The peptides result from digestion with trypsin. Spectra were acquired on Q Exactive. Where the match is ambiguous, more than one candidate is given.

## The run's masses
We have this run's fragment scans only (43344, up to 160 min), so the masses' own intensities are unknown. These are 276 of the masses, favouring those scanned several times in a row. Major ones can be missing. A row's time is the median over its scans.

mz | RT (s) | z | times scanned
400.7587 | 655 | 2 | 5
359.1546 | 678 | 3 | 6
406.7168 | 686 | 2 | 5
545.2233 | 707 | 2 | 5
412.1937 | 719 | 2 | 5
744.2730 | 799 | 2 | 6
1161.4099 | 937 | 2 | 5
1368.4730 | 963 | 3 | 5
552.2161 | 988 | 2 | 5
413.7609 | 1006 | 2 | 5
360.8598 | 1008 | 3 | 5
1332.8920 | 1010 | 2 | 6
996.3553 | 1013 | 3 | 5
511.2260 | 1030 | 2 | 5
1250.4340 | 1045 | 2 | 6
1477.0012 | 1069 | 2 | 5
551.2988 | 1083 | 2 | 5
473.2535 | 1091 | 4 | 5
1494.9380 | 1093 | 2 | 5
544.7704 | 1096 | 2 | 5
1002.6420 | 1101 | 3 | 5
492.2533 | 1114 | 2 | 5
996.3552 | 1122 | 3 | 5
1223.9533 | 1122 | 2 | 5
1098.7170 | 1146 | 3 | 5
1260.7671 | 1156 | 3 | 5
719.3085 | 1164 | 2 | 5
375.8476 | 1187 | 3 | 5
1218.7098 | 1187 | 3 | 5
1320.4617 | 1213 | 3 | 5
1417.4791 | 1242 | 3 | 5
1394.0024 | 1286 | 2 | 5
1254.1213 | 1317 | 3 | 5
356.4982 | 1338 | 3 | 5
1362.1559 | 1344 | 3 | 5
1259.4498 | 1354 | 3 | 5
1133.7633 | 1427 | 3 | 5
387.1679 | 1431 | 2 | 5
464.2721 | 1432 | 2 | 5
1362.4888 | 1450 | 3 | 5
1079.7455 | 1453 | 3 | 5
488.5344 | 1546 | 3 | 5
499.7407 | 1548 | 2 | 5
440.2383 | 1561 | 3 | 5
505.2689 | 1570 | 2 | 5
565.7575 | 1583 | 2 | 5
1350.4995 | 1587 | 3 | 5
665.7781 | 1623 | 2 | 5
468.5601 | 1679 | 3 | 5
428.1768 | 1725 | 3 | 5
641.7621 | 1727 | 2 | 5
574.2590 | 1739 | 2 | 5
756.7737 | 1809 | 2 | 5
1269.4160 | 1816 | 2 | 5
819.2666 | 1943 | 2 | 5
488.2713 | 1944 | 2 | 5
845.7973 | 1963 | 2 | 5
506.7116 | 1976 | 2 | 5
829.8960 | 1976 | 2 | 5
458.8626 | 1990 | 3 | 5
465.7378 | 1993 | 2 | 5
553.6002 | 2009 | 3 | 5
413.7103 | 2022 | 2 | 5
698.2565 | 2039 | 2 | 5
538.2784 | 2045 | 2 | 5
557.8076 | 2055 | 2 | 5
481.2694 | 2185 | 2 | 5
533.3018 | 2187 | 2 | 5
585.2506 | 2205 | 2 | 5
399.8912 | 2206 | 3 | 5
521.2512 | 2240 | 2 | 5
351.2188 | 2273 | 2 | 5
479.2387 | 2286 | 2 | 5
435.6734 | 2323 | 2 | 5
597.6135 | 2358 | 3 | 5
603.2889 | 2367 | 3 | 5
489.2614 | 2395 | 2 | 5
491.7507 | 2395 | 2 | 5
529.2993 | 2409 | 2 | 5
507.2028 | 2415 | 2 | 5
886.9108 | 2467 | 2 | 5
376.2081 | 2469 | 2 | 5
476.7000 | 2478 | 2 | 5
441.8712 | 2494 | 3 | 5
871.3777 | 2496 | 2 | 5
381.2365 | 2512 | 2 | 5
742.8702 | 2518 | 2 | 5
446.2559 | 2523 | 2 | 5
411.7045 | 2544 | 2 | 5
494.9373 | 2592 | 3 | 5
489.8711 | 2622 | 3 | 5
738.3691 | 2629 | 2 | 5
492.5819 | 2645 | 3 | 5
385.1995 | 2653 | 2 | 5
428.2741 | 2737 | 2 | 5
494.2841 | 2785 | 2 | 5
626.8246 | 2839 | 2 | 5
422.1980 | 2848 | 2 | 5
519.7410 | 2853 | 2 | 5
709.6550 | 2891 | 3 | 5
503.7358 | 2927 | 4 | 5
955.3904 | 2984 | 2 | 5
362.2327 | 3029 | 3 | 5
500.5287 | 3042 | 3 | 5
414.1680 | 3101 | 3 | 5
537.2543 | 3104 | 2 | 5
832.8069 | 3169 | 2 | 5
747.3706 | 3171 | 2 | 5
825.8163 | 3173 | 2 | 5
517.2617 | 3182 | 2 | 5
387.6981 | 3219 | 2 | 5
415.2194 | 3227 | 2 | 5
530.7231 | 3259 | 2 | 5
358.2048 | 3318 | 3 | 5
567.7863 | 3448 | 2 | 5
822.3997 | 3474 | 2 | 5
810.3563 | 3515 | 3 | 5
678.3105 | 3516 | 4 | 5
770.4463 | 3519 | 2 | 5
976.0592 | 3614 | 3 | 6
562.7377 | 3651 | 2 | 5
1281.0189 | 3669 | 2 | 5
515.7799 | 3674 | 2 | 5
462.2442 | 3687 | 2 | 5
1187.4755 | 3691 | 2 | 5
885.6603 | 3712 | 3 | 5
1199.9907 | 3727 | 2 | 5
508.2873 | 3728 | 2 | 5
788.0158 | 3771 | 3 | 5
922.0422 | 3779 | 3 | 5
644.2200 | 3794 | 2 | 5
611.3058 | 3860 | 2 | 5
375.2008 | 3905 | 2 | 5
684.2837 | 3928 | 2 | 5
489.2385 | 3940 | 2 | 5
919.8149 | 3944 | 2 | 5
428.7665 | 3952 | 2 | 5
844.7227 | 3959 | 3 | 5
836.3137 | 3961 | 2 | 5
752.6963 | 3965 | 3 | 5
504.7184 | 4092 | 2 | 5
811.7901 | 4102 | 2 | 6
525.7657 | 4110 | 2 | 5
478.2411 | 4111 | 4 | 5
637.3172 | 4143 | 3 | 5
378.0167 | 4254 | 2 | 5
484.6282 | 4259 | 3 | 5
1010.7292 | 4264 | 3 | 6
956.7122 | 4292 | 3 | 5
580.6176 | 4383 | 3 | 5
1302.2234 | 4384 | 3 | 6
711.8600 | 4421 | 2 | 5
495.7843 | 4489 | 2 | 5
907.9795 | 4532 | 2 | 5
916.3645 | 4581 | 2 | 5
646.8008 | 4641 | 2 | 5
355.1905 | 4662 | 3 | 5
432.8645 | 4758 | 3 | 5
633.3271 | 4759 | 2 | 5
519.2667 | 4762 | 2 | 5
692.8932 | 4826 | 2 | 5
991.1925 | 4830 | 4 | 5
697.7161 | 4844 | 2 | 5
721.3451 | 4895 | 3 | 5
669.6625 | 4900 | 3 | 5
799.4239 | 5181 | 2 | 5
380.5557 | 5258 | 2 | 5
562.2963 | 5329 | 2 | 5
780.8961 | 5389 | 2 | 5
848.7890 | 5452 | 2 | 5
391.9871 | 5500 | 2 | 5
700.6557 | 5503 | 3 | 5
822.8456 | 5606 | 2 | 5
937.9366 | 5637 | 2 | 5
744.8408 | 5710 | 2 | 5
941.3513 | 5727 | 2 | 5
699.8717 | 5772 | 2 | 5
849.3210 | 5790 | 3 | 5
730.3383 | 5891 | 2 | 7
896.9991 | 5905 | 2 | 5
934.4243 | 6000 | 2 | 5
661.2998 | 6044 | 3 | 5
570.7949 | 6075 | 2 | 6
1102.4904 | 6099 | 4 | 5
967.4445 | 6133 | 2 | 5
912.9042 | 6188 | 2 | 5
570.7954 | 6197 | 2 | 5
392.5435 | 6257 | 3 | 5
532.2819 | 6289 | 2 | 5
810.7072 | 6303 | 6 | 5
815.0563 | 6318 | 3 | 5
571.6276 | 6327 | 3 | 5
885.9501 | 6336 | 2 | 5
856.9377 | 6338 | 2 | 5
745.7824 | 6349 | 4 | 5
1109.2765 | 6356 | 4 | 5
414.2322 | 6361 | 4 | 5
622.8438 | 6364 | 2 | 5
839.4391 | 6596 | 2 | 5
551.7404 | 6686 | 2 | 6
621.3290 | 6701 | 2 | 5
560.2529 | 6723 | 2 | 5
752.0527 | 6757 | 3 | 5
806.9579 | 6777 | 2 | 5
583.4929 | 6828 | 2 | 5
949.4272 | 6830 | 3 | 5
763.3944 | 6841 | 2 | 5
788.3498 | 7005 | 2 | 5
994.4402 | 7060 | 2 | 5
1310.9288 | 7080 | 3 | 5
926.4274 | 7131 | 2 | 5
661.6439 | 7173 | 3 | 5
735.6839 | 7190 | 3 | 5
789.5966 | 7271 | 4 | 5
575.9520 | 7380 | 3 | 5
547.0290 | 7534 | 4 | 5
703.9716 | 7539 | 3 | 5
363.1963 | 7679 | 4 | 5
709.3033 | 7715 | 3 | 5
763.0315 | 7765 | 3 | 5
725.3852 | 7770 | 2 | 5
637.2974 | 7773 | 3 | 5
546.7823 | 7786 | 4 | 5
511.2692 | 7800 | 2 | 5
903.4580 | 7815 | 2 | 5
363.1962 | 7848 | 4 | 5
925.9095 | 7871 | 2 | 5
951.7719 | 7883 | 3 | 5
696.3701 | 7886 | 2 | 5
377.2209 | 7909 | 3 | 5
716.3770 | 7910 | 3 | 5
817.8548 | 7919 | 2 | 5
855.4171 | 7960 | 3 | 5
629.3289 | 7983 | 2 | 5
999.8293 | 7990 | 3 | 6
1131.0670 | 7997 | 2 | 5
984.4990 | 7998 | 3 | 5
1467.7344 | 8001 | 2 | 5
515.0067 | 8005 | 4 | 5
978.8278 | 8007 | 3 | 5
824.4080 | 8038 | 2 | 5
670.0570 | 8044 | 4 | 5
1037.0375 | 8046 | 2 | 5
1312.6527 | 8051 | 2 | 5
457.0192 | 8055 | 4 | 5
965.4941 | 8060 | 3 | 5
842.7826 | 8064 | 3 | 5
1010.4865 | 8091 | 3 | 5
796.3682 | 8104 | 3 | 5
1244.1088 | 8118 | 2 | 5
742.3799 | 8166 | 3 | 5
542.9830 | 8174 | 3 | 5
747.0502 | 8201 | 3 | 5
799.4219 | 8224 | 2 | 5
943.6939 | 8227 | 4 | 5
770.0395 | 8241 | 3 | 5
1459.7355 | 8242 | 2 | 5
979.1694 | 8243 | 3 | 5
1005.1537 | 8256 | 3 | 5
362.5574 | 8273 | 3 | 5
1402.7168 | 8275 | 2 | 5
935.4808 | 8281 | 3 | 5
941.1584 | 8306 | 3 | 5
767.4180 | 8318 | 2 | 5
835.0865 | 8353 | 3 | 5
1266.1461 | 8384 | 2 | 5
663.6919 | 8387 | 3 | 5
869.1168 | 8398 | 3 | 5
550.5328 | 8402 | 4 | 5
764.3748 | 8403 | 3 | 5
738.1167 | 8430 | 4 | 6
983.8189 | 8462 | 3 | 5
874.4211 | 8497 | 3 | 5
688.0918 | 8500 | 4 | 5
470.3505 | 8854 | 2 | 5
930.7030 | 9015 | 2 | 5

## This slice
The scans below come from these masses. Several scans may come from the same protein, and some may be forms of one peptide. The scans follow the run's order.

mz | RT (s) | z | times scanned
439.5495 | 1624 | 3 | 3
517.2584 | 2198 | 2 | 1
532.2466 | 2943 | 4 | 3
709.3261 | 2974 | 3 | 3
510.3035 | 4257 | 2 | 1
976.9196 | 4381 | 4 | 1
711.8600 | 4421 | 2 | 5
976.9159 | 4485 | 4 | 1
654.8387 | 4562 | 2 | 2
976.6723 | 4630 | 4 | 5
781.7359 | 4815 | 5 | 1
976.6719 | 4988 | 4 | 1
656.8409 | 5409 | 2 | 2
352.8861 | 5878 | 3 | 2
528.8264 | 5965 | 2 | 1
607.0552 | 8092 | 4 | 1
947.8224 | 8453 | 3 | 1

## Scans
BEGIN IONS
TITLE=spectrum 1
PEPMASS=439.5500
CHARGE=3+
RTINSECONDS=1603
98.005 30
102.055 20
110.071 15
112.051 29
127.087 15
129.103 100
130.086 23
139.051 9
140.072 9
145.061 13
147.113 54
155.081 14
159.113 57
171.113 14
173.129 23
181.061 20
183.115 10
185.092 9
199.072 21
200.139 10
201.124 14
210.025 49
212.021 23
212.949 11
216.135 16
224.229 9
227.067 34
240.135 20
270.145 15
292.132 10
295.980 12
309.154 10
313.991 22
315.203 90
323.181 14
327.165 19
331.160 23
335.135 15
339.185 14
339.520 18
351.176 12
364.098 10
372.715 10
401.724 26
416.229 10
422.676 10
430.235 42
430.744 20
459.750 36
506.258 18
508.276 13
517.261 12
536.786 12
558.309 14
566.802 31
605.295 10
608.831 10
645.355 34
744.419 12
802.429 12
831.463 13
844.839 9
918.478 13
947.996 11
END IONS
Putative IDs:
1. EDGPSSVSKDPAK: very high, 99%
Matched peaks: 147.113 y1, 315.203 y3, 430.235 y4, 645.355 y6, 323.181 y6^2, 744.419 y7, 372.715 y7^2, 831.463 y8, 416.229 y8^2, 918.478 y9, 459.750 y9^2, 508.276 y10^2, 339.185 y10^3, 536.786 y11^2, 129.103 y1-H2O, 130.086 y1-NH3, 200.139 y2-H2O, 201.124 y2-NH3, 227.067 b2-H2O, 102.055 a1, 331.160 internal-SKD

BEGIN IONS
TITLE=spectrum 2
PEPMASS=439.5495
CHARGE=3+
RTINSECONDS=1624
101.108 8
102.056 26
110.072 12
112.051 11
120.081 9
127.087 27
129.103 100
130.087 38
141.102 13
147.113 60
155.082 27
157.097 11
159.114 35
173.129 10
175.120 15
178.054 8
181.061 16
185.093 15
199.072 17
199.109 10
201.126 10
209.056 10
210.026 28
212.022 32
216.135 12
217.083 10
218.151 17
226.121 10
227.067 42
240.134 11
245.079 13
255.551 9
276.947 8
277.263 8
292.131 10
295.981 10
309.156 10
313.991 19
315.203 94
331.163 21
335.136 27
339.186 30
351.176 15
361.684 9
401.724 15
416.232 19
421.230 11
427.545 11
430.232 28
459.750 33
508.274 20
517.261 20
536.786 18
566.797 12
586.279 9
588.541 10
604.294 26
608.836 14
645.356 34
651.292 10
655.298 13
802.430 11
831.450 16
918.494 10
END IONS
The same precursor as scan 1 and at about the same time. Shared peaks include scan 1's y6, y8, y8^2, y9, y9^2, y10^2, y10^3 and y11^2.
Putative IDs:
1. EDGPSSVSKDPAK: very high, 98%
Matched peaks: 147.113 y1, 218.151 y2, 315.203 y3, 430.232 y4, 645.356 y6, 831.450 y8, 416.232 y8^2, 918.494 y9, 459.750 y9^2, 508.274 y10^2, 339.186 y10^3, 536.786 y11^2, 245.079 b2, 129.103 y1-H2O, 130.087 y1-NH3, 201.126 y2-NH3, 227.067 b2-H2O, 102.056 a1, 217.083 a2, 331.163 internal-SKD, 101.108 Imm-K

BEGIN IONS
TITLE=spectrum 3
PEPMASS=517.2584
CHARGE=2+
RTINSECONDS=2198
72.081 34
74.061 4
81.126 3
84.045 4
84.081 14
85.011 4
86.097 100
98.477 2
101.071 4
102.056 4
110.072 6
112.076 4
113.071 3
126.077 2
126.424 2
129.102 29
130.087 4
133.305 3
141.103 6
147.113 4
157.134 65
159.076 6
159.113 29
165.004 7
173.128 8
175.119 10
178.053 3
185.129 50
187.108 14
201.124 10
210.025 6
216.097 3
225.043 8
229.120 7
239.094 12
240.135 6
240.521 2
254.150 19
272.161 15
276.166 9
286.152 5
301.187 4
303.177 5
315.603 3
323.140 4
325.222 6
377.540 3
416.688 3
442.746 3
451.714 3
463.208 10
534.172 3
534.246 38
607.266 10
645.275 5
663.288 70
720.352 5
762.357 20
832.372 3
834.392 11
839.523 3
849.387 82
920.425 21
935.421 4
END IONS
Putative IDs:
1. LASVEAC[Carbamidomethyl]QR: very high, 99%
Matched peaks: 175.119 y1, 303.177 y2, 463.208 y3, 534.246 y4, 663.288 y5, 762.357 y6, 849.387 y7, 920.425 y8, 185.129 b2, 272.161 b3, 286.152 y2-NH3, 645.275 y5-H2O, 323.140 y5-H2O^2, 416.688 y7-NH3^2, 451.714 y8-H2O^2, 254.150 b3-H2O, 157.134 a2, 159.076 internal-AS, 159.113 internal-SV-CO, 187.108 internal-SV, 201.124 internal-VE-CO, 229.120 internal-VE, 72.081 Imm-V, 84.045 Imm-E-H2O, 86.097 Imm-L/I, 101.071 Imm-Q, 102.056 Imm-E

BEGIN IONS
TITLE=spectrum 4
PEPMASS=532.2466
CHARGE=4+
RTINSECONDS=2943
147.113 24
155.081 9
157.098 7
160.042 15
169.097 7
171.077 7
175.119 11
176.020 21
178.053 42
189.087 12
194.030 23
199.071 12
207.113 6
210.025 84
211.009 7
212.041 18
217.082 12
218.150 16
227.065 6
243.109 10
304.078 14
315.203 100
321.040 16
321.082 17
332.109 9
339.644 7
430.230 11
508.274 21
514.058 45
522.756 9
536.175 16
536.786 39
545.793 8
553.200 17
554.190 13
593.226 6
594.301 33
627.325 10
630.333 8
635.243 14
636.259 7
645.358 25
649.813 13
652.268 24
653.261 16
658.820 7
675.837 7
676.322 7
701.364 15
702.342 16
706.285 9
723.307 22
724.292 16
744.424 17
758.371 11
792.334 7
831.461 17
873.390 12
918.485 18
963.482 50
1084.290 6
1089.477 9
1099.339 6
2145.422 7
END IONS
Relative to scan 1, the neutral mass is about 809.33 Da heavier. Recurring here: that scan's y3, y4, y6, y7, y8, y9, y10^2 and y11^2.
Putative IDs:
1. NGDHEVASEDGPSSVSKDPAK: very high, 99%
Matched peaks: 147.113 y1, 218.150 y2, 315.203 y3, 430.230 y4, 645.358 y6, 744.424 y7, 831.461 y8, 918.485 y9, 508.274 y10^2, 536.786 y11^2, 594.301 y12^2, 658.820 y13^2, 702.342 y14^2, 553.200 b5, 652.268 b6, 723.307 b7, 649.813 y13-H2O^2, 536.175 b5-NH3, 635.243 b6-NH3, 706.285 b7-NH3, 792.334 b8-H2O, 155.081 internal-GP, 169.097 internal-PA, 189.087 internal-SE-CO, 199.071 internal-SE-H2O, 217.082 internal-SE, 332.109 internal-SED

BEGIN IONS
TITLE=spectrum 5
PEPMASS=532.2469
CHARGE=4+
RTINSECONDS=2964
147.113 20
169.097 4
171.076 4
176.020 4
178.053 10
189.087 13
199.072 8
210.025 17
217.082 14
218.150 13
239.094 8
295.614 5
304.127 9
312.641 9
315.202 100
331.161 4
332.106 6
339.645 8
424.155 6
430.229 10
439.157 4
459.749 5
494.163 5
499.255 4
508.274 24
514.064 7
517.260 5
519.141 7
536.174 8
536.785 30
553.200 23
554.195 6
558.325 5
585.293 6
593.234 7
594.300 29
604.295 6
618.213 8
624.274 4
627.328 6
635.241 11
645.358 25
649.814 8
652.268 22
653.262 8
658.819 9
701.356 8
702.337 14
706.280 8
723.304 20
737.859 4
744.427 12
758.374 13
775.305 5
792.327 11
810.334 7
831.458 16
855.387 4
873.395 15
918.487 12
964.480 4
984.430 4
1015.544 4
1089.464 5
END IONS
The same precursor as scan 4 and at about the same time. Shared peaks include scan 4's y7, y8, y9, y10^2, y11^2, y12^2, y13^2 and y14^2.
Putative IDs:
1. NGDHEVASEDGPSSVSKDPAK: very high, 99%
Matched peaks: 147.113 y1, 218.150 y2, 315.202 y3, 430.229 y4, 558.325 y5, 645.358 y6, 744.427 y7, 831.458 y8, 918.487 y9, 459.749 y9^2, 1015.544 y10, 508.274 y10^2, 536.785 y11^2, 594.300 y12^2, 658.819 y13^2, 702.337 y14^2, 737.859 y15^2, 424.155 b4, 553.200 b5, 652.268 b6, 723.304 b7, 810.334 b8, 585.293 y12-H2O^2, 649.814 y13-H2O^2, 536.174 b5-NH3, 635.241 b6-NH3, 706.280 b7-NH3, 792.327 b8-H2O, 624.274 a6, 169.097 internal-PA, 189.087 internal-SE-CO, 199.072 internal-SE-H2O, 217.082 internal-SE, 331.161 internal-SKD, 332.106 internal-SED, 439.157 internal-GDHE

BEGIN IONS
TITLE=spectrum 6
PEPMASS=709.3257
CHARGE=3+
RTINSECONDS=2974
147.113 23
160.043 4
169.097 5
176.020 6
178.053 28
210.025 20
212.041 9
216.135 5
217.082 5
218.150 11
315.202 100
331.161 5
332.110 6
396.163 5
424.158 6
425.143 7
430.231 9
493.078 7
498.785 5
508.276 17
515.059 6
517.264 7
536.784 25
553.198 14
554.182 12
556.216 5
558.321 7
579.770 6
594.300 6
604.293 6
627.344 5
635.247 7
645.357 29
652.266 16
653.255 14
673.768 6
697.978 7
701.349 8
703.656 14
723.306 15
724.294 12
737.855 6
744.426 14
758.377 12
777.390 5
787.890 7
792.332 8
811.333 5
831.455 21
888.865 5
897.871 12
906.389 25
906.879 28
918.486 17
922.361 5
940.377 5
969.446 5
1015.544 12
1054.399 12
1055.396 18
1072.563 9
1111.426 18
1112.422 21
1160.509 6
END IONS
The same neutral mass as scan 4, in a different charge state. Shared peaks include scan 4's y4, y6, y7, y8, y9, y10^2, y11^2 and y12^2.
Putative IDs:
1. NGDHEVASEDGPSSVSKDPAK: very high, 99%
Matched peaks: 147.113 y1, 218.150 y2, 315.202 y3, 430.231 y4, 558.321 y5, 645.357 y6, 744.426 y7, 831.455 y8, 918.486 y9, 1015.544 y10, 508.276 y10^2, 1072.563 y11, 536.784 y11^2, 594.300 y12^2, 737.855 y15^2, 424.158 b4, 553.198 b5, 652.266 b6, 723.306 b7, 1054.399 b10, 1111.426 b11, 556.216 b11^2, 906.389 b18^2, 627.344 y6-H2O, 969.446 y19-NH3^2, 635.247 b6-NH3, 792.332 b8-H2O, 922.361 b9-NH3, 897.871 b18-NH3^2, 396.163 a4, 703.656 p-NH3^3, 169.097 internal-PA, 216.135 internal-SK, 217.082 internal-SE, 331.161 internal-SKD, 332.110 internal-SED, 1112.422 b11 M+1

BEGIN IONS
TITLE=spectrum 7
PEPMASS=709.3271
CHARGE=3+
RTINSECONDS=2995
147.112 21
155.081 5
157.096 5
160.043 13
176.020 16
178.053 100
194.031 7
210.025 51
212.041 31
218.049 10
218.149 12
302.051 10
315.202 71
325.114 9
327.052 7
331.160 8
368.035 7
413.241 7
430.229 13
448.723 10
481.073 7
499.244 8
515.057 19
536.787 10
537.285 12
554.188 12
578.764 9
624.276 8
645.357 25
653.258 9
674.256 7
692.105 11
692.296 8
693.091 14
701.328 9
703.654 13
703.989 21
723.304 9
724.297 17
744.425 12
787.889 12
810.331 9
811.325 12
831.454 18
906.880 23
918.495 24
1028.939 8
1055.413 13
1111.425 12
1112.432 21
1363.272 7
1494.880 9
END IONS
The same neutral mass as scan 5, at another charge. Shared peaks include that scan's y2, y3, y4, y6, y7, y8, y9 and y11^2.
Putative IDs:
1. NGDHEVASEDGPSSVSKDPAK: very high, 99%
Matched peaks: 147.112 y1, 218.149 y2, 315.202 y3, 430.229 y4, 645.357 y6, 744.425 y7, 831.454 y8, 918.495 y9, 536.787 y11^2, 723.304 b7, 810.331 b8, 1111.425 b11, 703.654 p-NH3^3, 331.160 internal-SKD, 537.285 y11^2 M+1, 703.989 p-NH3^3 M+1

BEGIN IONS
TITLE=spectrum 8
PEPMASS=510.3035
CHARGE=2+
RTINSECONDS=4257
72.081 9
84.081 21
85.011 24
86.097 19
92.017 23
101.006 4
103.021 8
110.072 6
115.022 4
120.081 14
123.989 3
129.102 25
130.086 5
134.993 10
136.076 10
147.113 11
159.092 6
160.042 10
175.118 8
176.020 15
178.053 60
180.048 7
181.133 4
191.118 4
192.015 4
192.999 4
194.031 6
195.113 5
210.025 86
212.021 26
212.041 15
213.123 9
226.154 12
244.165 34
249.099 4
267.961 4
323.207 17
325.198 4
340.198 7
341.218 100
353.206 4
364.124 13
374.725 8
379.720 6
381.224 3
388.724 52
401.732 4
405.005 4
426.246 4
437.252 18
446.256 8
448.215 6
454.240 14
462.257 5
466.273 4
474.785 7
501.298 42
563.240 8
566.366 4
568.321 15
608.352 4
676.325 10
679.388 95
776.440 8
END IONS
Putative IDs:
1. APREPKPPK: very high, 99%
Matched peaks: 147.113 y1, 244.165 y2, 341.218 y3, 566.366 y5, 474.785 y8^2, 325.198 b3, 454.240 b4, 679.388 b6, 340.198 b6^2, 776.440 b7, 388.724 b7^2, 437.252 b8^2, 129.102 y1-H2O, 130.086 y1-NH3, 226.154 y2-H2O, 323.207 y3-H2O, 466.273 y8-NH3^2, 379.720 b7-H2O^2, 426.246 a4, 501.298 p-H2O^2, 195.113 internal-PP, 608.352 internal-PREPK, 84.081 Imm-K-NH3

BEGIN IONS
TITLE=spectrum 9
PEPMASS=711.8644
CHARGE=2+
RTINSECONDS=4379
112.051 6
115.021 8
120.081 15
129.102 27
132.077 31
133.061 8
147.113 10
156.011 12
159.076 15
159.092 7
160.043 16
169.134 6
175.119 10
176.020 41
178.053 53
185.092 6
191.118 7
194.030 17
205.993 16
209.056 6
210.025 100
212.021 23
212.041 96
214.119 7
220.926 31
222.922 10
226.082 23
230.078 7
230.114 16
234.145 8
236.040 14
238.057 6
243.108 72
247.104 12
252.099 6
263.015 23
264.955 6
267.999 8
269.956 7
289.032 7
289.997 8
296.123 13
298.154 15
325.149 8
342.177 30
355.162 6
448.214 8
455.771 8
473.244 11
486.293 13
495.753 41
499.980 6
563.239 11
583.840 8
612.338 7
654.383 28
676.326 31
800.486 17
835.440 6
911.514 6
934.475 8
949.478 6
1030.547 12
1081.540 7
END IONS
Putative IDs:
1. NQVFFNKAQVNN: high, 90%
Matched peaks: 133.061 y1, 247.104 y2, 934.475 y8, 1081.540 y9, 243.108 b2, 342.177 b3, 230.078 y2-NH3, 226.082 b2-NH3, 325.149 b3-NH3, 120.081 Imm-F

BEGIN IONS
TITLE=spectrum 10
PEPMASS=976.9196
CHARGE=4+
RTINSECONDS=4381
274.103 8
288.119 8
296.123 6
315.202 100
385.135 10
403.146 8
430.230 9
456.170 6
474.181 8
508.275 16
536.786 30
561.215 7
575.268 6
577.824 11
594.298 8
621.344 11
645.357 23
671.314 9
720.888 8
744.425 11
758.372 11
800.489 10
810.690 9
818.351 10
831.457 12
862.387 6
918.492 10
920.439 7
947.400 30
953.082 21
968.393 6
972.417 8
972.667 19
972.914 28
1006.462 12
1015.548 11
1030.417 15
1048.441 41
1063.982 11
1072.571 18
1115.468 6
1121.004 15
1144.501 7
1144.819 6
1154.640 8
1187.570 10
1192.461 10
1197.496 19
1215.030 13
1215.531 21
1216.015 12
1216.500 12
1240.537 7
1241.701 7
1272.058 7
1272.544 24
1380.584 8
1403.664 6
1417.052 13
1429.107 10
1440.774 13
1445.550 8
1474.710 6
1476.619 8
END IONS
Against scan 7, the neutral mass is about 1778.69 Da heavier. Recurring here: that scan's y3, y4, y6, y7, y8, y9 and y11^2.
Putative IDs:
1. DASEASKEETPSEN[Deamidated]GMNN[Deamidated]GDHEVASEDGPSSVSKDPAK: high, 90%
Matched peaks: 315.202 y3, 430.230 y4, 645.357 y6, 744.425 y7, 831.457 y8, 918.492 y9, 1015.548 y10, 508.275 y10^2, 1072.571 y11, 536.786 y11^2, 594.298 y12^2, 1403.664 y14, 1474.710 y15, 920.439 y18^2, 1006.462 y20^2, 671.314 y20^3, 1063.982 y21^2, 1121.004 y22^2, 1215.030 y24^2, 1272.544 y25^2, 1380.584 y27^2, 1429.107 y28^2, 953.082 y28^3, 1144.501 y33^3, 274.103 b3, 403.146 b4, 474.181 b5, 561.215 b6, 818.351 b8, 947.400 b9, 1048.441 b10, 1417.052 b27^2, 1445.550 b28^2, 1197.496 b35^3, 385.135 b4-H2O, 456.170 b5-H2O, 972.417 p-H2O^4, 972.667 p-NH3^4, 288.119 internal-ASE, 972.914 p-NH3^4 M+1, 1215.531 y24^2 M+1

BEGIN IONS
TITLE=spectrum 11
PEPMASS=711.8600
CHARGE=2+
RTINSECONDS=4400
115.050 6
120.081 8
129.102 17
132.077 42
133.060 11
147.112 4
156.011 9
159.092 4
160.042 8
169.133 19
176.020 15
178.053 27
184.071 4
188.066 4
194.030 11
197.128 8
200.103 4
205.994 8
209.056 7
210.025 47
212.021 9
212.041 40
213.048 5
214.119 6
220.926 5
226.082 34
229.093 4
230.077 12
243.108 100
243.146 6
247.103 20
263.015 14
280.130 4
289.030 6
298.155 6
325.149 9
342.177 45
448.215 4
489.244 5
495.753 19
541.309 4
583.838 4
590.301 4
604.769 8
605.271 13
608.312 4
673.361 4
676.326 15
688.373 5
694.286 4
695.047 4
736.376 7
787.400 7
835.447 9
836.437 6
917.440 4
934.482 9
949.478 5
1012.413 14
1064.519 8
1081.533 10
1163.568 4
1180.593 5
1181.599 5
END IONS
Same precursor as scan 9 and at about the same time. Shared peaks include that scan's b2, b3, y1, y2 and y9.
Putative IDs:
1. NQVFFNKAQVNN: very high, 99%
Matched peaks: 133.060 y1, 247.103 y2, 673.361 y6, 787.400 y7, 1081.533 y9, 243.108 b2, 342.177 b3, 489.244 b4, 949.478 b8, 115.050 y1-H2O, 229.093 y2-H2O, 230.077 y2-NH3, 917.440 y8-NH3, 1064.519 y9-NH3, 226.082 b2-NH3, 325.149 b3-NH3, 120.081 Imm-F

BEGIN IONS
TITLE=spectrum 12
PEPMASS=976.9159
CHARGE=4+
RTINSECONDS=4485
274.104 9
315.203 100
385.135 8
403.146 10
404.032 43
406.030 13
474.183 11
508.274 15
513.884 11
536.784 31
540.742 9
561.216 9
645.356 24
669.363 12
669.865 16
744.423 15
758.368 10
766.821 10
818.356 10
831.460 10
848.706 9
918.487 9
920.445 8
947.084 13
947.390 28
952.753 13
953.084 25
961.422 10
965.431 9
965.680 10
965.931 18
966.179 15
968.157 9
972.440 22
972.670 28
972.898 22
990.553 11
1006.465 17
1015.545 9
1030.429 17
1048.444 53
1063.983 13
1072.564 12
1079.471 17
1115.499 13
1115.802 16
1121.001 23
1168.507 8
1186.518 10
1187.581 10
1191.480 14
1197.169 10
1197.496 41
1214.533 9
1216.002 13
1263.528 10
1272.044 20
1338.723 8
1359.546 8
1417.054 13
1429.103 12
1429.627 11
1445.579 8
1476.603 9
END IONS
Same precursor as scan 10, but 2 min later. Shared peaks include that scan's y11, y11^2, y18^2, y20^2, y21^2, y22^2, y28^2 and y28^3.
Putative IDs:
1. DASEASKEETPSEN[Deamidated]GMNN[Deamidated]GDHEVASEDGPSSVSKDPAK: high, 85%
2. none of these: very low, 15%
Matched peaks: 315.203 y3, 645.356 y6, 744.423 y7, 831.460 y8, 918.487 y9, 1015.545 y10, 508.274 y10^2, 1072.564 y11, 536.784 y11^2, 1187.581 y12, 920.445 y18^2, 1006.465 y20^2, 1063.983 y21^2, 1121.001 y22^2, 1186.518 y23^2, 848.706 y25^3, 1429.103 y28^2, 953.084 y28^3, 1115.499 y32^3, 274.104 b3, 403.146 b4, 474.183 b5, 561.216 b6, 818.356 b8, 947.390 b9, 1048.444 b10, 1476.603 b14, 1359.546 b26^2, 1417.054 b27^2, 1445.579 b28^2, 1197.496 b35^3, 1263.528 y25-H2O^2, 385.135 b4-H2O, 1030.429 b10-H2O, 1214.533 b12-H2O, 972.670 p-NH3^4

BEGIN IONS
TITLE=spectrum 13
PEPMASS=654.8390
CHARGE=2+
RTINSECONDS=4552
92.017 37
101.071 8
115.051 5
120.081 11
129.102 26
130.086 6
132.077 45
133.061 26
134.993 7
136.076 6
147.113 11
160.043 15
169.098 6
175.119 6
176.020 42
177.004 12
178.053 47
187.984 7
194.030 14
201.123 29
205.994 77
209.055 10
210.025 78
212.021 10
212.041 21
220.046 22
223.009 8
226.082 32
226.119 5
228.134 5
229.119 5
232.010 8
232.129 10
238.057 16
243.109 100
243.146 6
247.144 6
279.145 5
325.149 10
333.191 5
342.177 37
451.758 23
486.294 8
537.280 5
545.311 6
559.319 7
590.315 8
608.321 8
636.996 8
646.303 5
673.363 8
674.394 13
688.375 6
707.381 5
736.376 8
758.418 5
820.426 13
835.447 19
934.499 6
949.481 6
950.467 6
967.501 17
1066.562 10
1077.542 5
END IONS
Relative to scan 11, the neutral mass is about 114.04 Da lighter. The peaks in common include scan 11's b2, b3, b8 and y1. Moved by the same mass: that scan's y6 to 559.319 (y5 here), y7 to 673.363 (y6 here), y9 to 967.501 (y8 here).
Putative IDs:
1. NQVFFNKAQVN: very high, 99%
Matched peaks: 133.061 y1, 232.129 y2, 559.319 y5, 673.363 y6, 820.426 y7, 967.501 y8, 1066.562 y9, 243.109 b2, 342.177 b3, 949.481 b8, 1077.542 b9, 115.051 y1-H2O, 950.467 y8-NH3, 226.082 b2-NH3, 325.149 b3-NH3, 537.280 internal-FFNK, 101.071 Imm-Q, 120.081 Imm-F

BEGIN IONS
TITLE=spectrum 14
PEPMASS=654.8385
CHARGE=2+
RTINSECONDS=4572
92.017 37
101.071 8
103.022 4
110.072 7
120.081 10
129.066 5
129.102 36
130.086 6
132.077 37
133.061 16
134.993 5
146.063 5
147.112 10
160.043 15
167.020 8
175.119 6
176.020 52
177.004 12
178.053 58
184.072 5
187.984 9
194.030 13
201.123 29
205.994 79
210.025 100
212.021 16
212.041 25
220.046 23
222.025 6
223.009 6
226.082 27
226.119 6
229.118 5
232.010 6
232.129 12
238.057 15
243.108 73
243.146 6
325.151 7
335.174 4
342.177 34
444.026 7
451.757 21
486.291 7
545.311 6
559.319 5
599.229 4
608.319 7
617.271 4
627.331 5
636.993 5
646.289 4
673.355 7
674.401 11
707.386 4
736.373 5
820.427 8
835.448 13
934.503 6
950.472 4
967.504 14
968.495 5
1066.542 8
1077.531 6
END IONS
Same precursor as scan 13 and at about the same time. The peaks in common include scan 13's b2, b3, y1, y2, y5, y7 and y8.
Putative IDs:
1. NQVFFNKAQVN: very high, 99%
Matched peaks: 133.061 y1, 232.129 y2, 559.319 y5, 820.427 y7, 967.504 y8, 243.108 b2, 342.177 b3, 950.472 y8-NH3, 226.082 b2-NH3, 325.151 b3-NH3, 101.071 Imm-Q, 120.081 Imm-F

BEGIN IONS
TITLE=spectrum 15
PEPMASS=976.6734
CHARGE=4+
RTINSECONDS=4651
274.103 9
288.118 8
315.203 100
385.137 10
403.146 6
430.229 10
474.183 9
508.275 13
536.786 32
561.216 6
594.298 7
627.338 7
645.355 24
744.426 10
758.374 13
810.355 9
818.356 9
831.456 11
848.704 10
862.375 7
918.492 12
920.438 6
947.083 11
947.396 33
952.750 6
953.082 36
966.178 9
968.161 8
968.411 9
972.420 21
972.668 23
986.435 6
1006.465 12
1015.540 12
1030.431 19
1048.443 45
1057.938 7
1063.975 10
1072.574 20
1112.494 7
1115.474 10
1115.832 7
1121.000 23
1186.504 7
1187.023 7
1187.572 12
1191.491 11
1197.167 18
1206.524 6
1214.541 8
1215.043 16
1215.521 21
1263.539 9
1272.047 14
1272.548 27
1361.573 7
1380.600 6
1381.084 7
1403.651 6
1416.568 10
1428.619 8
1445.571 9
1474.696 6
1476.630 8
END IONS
Against scan 12, this peptide measures about 0.97 Da lighter. Recurring here: scan 12's y10^2, y11, y11^2, y18^2, y20^2, y21^2, y22^2 and y23^2. Shifted by that mass, divided by the ion's charge: that scan's b27^2 to 1416.568, b35^3 to 1197.167, y28^2 to 1428.619, y28^3 to 952.750.
Putative IDs:
1. DASEASKEETPSENGMNN[Deamidated]GDHEVASEDGPSSVSKDPAK: high, 95%
Matched peaks: 315.203 y3, 430.229 y4, 645.355 y6, 744.426 y7, 831.456 y8, 918.492 y9, 1015.540 y10, 508.275 y10^2, 1072.574 y11, 536.786 y11^2, 594.298 y12^2, 1403.651 y14, 1474.696 y15, 920.438 y18^2, 1006.465 y20^2, 1063.975 y21^2, 1121.000 y22^2, 1186.504 y23^2, 1215.043 y24^2, 810.355 y24^3, 1272.047 y25^2, 1428.619 y28^2, 952.750 y28^3, 986.435 y29^3, 1263.539 y37^3, 274.103 b3, 403.146 b4, 474.183 b5, 561.216 b6, 818.356 b8, 947.396 b9, 1048.443 b10, 1361.573 b13, 1416.568 b27^2, 1197.167 b35^3, 627.338 y6-H2O, 1112.494 y22-NH3^2, 1206.524 y24-NH3^2, 385.137 b4-H2O, 1030.431 b10-H2O, 972.420 p-NH3^4, 288.118 internal-ASE, 972.668 p-NH3^4 M+1, 1272.548 y25^2 M+1

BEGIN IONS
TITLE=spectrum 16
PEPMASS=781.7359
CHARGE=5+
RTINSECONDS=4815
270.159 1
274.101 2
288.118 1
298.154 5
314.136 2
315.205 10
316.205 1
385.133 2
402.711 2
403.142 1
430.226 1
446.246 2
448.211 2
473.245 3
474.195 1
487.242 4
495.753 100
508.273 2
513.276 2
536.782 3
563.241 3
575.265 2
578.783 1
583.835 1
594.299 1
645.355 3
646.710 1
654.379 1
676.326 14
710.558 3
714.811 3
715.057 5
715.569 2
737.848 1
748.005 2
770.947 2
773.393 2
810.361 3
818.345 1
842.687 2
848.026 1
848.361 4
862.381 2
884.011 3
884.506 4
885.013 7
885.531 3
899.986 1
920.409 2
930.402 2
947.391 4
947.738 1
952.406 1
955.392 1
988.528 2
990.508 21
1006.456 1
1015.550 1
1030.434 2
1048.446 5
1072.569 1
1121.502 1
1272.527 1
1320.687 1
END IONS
Same neutral mass as scan 10, in a different charge state, but 7 min later. The peaks in common include that scan's y6, y10, y10^2, y11, y11^2, y12^2, y20^2 and y25^2.
Putative IDs:
1. DASEASKEETPSEN[Deamidated]GMNN[Deamidated]GDHEVASEDGPSSVSKDPAK: low, 55%
2. DASEASKEETPSENGMN[Deamidated]N[Deamidated]GDHEVASEDGPSSVSKDPAK: very low, 15%
3. DASEASKEETPSEN[Deamidated]GMN[Deamidated]NGDHEVASEDGPSSVSKDPAK: very low, 10%
4. DASEASKEETPSENGMNN[Deamidated]GDHEVASEDGPSSVSKDPAK selected as M+1: very low, 5%
5. none of these: very low, 15%
Matched peaks for the first candidate: 315.205 y3, 430.226 y4, 645.355 y6, 1015.550 y10, 508.273 y10^2, 1072.569 y11, 536.782 y11^2, 594.299 y12^2, 737.848 y15^2, 1006.456 y20^2, 810.361 y24^3, 1272.527 y25^2, 274.101 b3, 403.142 b4, 818.345 b8, 947.391 b9, 474.195 b9^2, 1048.446 b10, 385.133 b4-H2O, 1030.434 b10-H2O

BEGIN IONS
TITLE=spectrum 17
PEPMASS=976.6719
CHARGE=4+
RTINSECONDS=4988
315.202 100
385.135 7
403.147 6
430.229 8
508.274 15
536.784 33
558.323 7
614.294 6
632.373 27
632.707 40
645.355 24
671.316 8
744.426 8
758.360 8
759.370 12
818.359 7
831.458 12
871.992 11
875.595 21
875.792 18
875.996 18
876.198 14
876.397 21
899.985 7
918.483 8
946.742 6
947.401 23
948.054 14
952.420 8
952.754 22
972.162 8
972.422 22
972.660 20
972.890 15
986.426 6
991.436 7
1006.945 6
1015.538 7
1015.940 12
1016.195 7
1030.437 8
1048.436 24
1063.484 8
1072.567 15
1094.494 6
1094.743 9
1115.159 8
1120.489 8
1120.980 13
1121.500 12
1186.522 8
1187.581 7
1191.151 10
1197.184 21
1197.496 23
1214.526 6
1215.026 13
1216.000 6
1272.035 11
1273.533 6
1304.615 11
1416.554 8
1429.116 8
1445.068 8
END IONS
Putative IDs:
1. DASEASKEETPSENGMN[Deamidated]NGDHEVASEDGPSSVSKDPAK: low, 45%
2. DASEASKEETPSEN[Deamidated]GMNNGDHEVASEDGPSSVSKDPAK: very low, 25%
3. DASEASKEETPSENGMNN[Deamidated]GDHEVASEDGPSSVSKDPAK: very low, 20%
Localization is not certain.
Matched peaks for the first candidate: 315.202 y3, 430.229 y4, 558.323 y5, 645.355 y6, 744.426 y7, 831.458 y8, 918.483 y9, 1015.538 y10, 508.274 y10^2, 1072.567 y11, 536.784 y11^2, 1187.581 y12, 671.316 y20^3, 1063.484 y21^2, 1120.980 y22^2, 1186.522 y23^2, 1215.026 y24^2, 1272.035 y25^2, 952.754 y28^3, 986.426 y29^3, 1115.159 y32^3, 403.147 b4, 818.359 b8, 947.401 b9, 1048.436 b10, 1416.554 b27^2, 1445.068 b28^2, 385.135 b4-H2O, 1030.437 b10-H2O, 1214.526 b12-H2O, 972.162 p-H2O^4, 972.422 p-NH3^4

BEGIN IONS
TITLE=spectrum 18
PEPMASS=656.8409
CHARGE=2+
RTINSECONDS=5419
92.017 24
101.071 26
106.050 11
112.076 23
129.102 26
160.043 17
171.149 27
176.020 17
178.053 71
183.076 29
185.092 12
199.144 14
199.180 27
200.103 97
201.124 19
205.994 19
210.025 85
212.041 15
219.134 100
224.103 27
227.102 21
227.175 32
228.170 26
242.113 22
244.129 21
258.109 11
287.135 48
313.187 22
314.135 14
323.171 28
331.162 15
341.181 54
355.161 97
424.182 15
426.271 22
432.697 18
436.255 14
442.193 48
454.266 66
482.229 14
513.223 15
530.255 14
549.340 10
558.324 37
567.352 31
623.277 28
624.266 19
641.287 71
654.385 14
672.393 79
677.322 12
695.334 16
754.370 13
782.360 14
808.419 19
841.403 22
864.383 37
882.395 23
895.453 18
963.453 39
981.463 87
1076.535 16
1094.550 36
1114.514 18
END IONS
Putative IDs:
1. AQSPEQPGSVILS: very high, 99%
Matched peaks: 106.050 y1, 219.134 y2, 672.393 y7, 200.103 b2, 287.135 b3, 641.287 b6, 882.395 b9, 981.463 b10, 1094.550 b11, 201.124 y2-H2O, 654.385 y7-H2O, 183.076 b2-NH3, 623.277 b6-H2O, 624.266 b6-NH3, 864.383 b9-H2O, 963.453 b10-H2O, 1076.535 b11-H2O, 224.103 internal-PGS-H2O, 242.113 internal-PGS, 244.129 internal-GSV, 314.135 internal-SPE, 341.181 internal-PGSV, 355.161 internal-PEQ, 442.193 internal-QSPE, 454.266 internal-PGSVI, 567.352 internal-PGSVIL, 101.071 Imm-Q

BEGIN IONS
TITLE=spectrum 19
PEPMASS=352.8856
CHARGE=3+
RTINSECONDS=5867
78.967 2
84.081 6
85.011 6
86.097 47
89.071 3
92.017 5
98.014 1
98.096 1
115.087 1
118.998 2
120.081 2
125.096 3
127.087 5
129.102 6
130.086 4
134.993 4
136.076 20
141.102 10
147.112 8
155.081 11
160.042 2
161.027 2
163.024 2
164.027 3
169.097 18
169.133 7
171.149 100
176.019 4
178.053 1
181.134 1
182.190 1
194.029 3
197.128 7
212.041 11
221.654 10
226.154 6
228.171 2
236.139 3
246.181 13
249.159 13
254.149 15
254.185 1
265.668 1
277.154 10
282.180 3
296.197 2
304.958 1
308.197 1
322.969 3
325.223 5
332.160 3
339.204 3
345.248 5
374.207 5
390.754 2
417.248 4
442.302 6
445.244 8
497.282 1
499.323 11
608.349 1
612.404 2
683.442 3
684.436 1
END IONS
Putative IDs:
1. YLPAIGPVVK: very high, 99%
Matched peaks: 147.112 y1, 246.181 y2, 345.248 y3, 442.302 y4, 221.654 y4^2, 499.323 y5, 612.404 y6, 683.442 y7, 390.754 y8^2, 277.154 b2, 374.207 b3, 445.244 b4, 129.102 y1-H2O, 130.086 y1-NH3, 228.171 y2-H2O, 249.159 a2, 417.248 a4, 254.149 internal-GPV, 282.180 internal-LPA, 296.197 internal-PVV, 339.204 internal-PAIG, 84.081 Imm-K-NH3, 86.097 Imm-L/I, 136.076 Imm-Y

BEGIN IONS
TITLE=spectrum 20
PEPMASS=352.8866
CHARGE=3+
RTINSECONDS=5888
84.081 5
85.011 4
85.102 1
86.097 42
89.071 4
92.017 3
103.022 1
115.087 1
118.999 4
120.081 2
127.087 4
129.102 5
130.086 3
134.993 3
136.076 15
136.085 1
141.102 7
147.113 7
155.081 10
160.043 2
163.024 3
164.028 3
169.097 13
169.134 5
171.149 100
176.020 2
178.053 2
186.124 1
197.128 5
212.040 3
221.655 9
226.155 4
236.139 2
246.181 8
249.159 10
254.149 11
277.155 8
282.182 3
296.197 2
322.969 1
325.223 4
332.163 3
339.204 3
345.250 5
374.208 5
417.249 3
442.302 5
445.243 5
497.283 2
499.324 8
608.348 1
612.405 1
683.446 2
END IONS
The same precursor as scan 19 and at about the same time. Shared peaks include that scan's y1, y2, y3, y4, y4^2, y5, y6 and y7.
Putative IDs:
1. YLPAIGPVVK: very high, 99%
Matched peaks: 147.113 y1, 246.181 y2, 345.250 y3, 442.302 y4, 221.655 y4^2, 499.324 y5, 612.405 y6, 683.446 y7, 277.155 b2, 374.208 b3, 445.243 b4, 129.102 y1-H2O, 130.086 y1-NH3, 249.159 a2, 417.249 a4, 254.149 internal-GPV, 282.182 internal-LPA, 296.197 internal-PVV, 339.204 internal-PAIG, 84.081 Imm-K-NH3, 86.097 Imm-L/I, 136.076 Imm-Y

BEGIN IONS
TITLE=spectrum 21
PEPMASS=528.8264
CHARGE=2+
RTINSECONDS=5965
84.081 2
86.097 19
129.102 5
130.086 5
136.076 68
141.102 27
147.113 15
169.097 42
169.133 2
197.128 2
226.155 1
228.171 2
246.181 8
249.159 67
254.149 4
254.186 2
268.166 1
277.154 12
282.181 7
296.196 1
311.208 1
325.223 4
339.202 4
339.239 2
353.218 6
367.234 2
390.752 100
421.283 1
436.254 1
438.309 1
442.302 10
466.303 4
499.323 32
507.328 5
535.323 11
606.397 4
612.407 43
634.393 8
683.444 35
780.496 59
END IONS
The same neutral mass as scan 20, in a different charge state. The peaks in common include scan 20's b2, y1, y2, y4, y5, y6 and y7.
Putative IDs:
1. YLPAIGPVVK: very high, 99%
Matched peaks: 147.113 y1, 246.181 y2, 442.302 y4, 499.323 y5, 612.407 y6, 683.444 y7, 780.496 y8, 390.752 y8^2, 277.154 b2, 129.102 y1-H2O, 130.086 y1-NH3, 228.171 y2-H2O, 249.159 a2, 141.102 internal-PA-CO, 169.097 internal-PA, 169.133 internal-PV-CO, 197.128 internal-PV, 254.149 internal-GPV, 268.166 internal-IGP, 282.181 internal-LPA, 296.196 internal-PVV, 339.202 internal-PAIG, 353.218 internal-GPVV, 367.234 internal-IGPV, 436.254 internal-PAIGP, 535.323 internal-PAIGPV, 84.081 Imm-K-NH3, 86.097 Imm-L/I, 136.076 Imm-Y

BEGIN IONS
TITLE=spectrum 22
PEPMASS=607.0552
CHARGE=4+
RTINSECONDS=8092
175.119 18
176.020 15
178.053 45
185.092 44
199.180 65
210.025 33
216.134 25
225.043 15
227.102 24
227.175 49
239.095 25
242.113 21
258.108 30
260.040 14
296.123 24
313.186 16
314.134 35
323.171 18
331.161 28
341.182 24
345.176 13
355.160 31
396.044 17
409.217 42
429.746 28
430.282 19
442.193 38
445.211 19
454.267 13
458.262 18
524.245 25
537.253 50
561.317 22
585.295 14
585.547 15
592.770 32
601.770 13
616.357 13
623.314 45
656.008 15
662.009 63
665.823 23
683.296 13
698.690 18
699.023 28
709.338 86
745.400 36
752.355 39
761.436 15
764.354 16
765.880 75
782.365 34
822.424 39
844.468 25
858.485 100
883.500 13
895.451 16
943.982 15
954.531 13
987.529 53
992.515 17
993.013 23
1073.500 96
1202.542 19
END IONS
Putative IDs:
1. SPEQPGSVILSKEPSHEVDFSR: very high, 99%
Matched peaks: 175.119 y1, 409.217 y3, 524.245 y4, 623.314 y5, 752.355 y6, 445.211 y7^2, 1073.500 y9, 537.253 y9^2, 1202.542 y10, 601.770 y10^2, 665.823 y11^2, 709.338 y12^2, 765.880 y13^2, 822.424 y14^2, 943.982 y17^2, 992.515 y18^2, 662.009 y18^3, 585.295 y21^4, 185.092 b2, 314.134 b3, 442.193 b4, 683.296 b7, 782.365 b8, 895.451 b9, 592.770 y10-H2O^2, 296.123 b3-H2O, 764.354 b8-H2O, 199.180 internal-IL-CO, 216.134 internal-SK, 227.102 internal-PE, 227.175 internal-IL, 242.113 internal-PGS, 258.108 internal-EQ, 341.182 internal-PGSV, 345.176 internal-SKE, 355.160 internal-PEQ, 454.267 internal-PGSVI, 458.262 internal-LSKE, 585.547 y21^4 M+1, 993.013 y18^2 M+1

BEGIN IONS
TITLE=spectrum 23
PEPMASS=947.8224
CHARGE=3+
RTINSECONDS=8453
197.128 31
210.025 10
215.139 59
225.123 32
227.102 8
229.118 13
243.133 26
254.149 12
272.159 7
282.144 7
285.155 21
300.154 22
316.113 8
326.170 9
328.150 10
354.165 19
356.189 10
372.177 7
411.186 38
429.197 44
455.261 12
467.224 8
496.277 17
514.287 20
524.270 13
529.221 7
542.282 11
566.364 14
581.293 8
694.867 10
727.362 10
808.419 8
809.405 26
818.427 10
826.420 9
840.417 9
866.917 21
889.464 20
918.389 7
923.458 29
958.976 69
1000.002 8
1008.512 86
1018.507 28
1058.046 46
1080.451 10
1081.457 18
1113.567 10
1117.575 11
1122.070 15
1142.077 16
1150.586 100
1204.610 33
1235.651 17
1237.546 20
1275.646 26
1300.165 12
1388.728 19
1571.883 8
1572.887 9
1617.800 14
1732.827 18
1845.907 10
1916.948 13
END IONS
Putative IDs:
1. EIEGIGQVVALDNDLASVEAC[Carbamidomethyl]QRNIK: very high, 99%
Matched peaks: 818.427 y6, 889.464 y7, 1018.507 y8, 1117.575 y9, 1204.610 y10, 1275.646 y11, 1388.728 y12, 694.867 y12^2, 1617.800 y14, 809.405 y14^2, 1732.827 y15, 866.917 y15^2, 1845.907 y16, 923.458 y16^2, 1916.948 y17, 958.976 y17^2, 1008.512 y18^2, 1058.046 y19^2, 1122.070 y20^2, 1150.586 y21^2, 1300.165 y24^2, 243.133 b2, 372.177 b3, 429.197 b4, 542.282 b5, 727.362 b7, 1000.002 y18-NH3^2, 1113.567 y20-NH3^2, 1142.077 y21-NH3^2, 225.123 b2-H2O, 354.165 b3-H2O, 411.186 b4-H2O, 524.270 b5-H2O, 581.293 b6-H2O, 808.419 b8-H2O, 215.139 a2, 514.287 a5, 229.118 internal-LD, 254.149 internal-LAS-H2O, 272.159 internal-LAS, 282.144 internal-IEG-H2O, 285.155 internal-GQV, 300.154 internal-IEG

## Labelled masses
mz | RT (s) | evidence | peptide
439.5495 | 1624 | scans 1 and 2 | EDGPSSVSKDPAK
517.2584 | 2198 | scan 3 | LASVEAC[Carbamidomethyl]QR
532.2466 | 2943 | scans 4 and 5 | NGDHEVASEDGPSSVSKDPAK
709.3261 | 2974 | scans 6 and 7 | NGDHEVASEDGPSSVSKDPAK
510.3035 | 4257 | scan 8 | APREPKPPK
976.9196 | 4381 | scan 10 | DASEASKEETPSEN[Deamidated]GMNN[Deamidated]GDHEVASEDGPSSVSKDPAK
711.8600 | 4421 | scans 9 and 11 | NQVFFNKAQVNN
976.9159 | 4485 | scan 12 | DASEASKEETPSEN[Deamidated]GMNN[Deamidated]GDHEVASEDGPSSVSKDPAK
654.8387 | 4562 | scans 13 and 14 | NQVFFNKAQVN
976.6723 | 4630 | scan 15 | DASEASKEETPSENGMNN[Deamidated]GDHEVASEDGPSSVSKDPAK
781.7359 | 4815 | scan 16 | DASEASKEETPSEN[Deamidated]GMNN[Deamidated]GDHEVASEDGPSSVSKDPAK (modification uncertain)
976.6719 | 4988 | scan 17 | DASEASKEETPSENGMN[Deamidated]NGDHEVASEDGPSSVSKDPAK (site uncertain)
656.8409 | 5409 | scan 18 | AQSPEQPGSVILS
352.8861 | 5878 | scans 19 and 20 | YLPAIGPVVK
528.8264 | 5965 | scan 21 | YLPAIGPVVK
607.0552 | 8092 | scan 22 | SPEQPGSVILSKEPSHEVDFSR
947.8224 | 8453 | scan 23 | EIEGIGQVVALDNDLASVEAC[Carbamidomethyl]QRNIK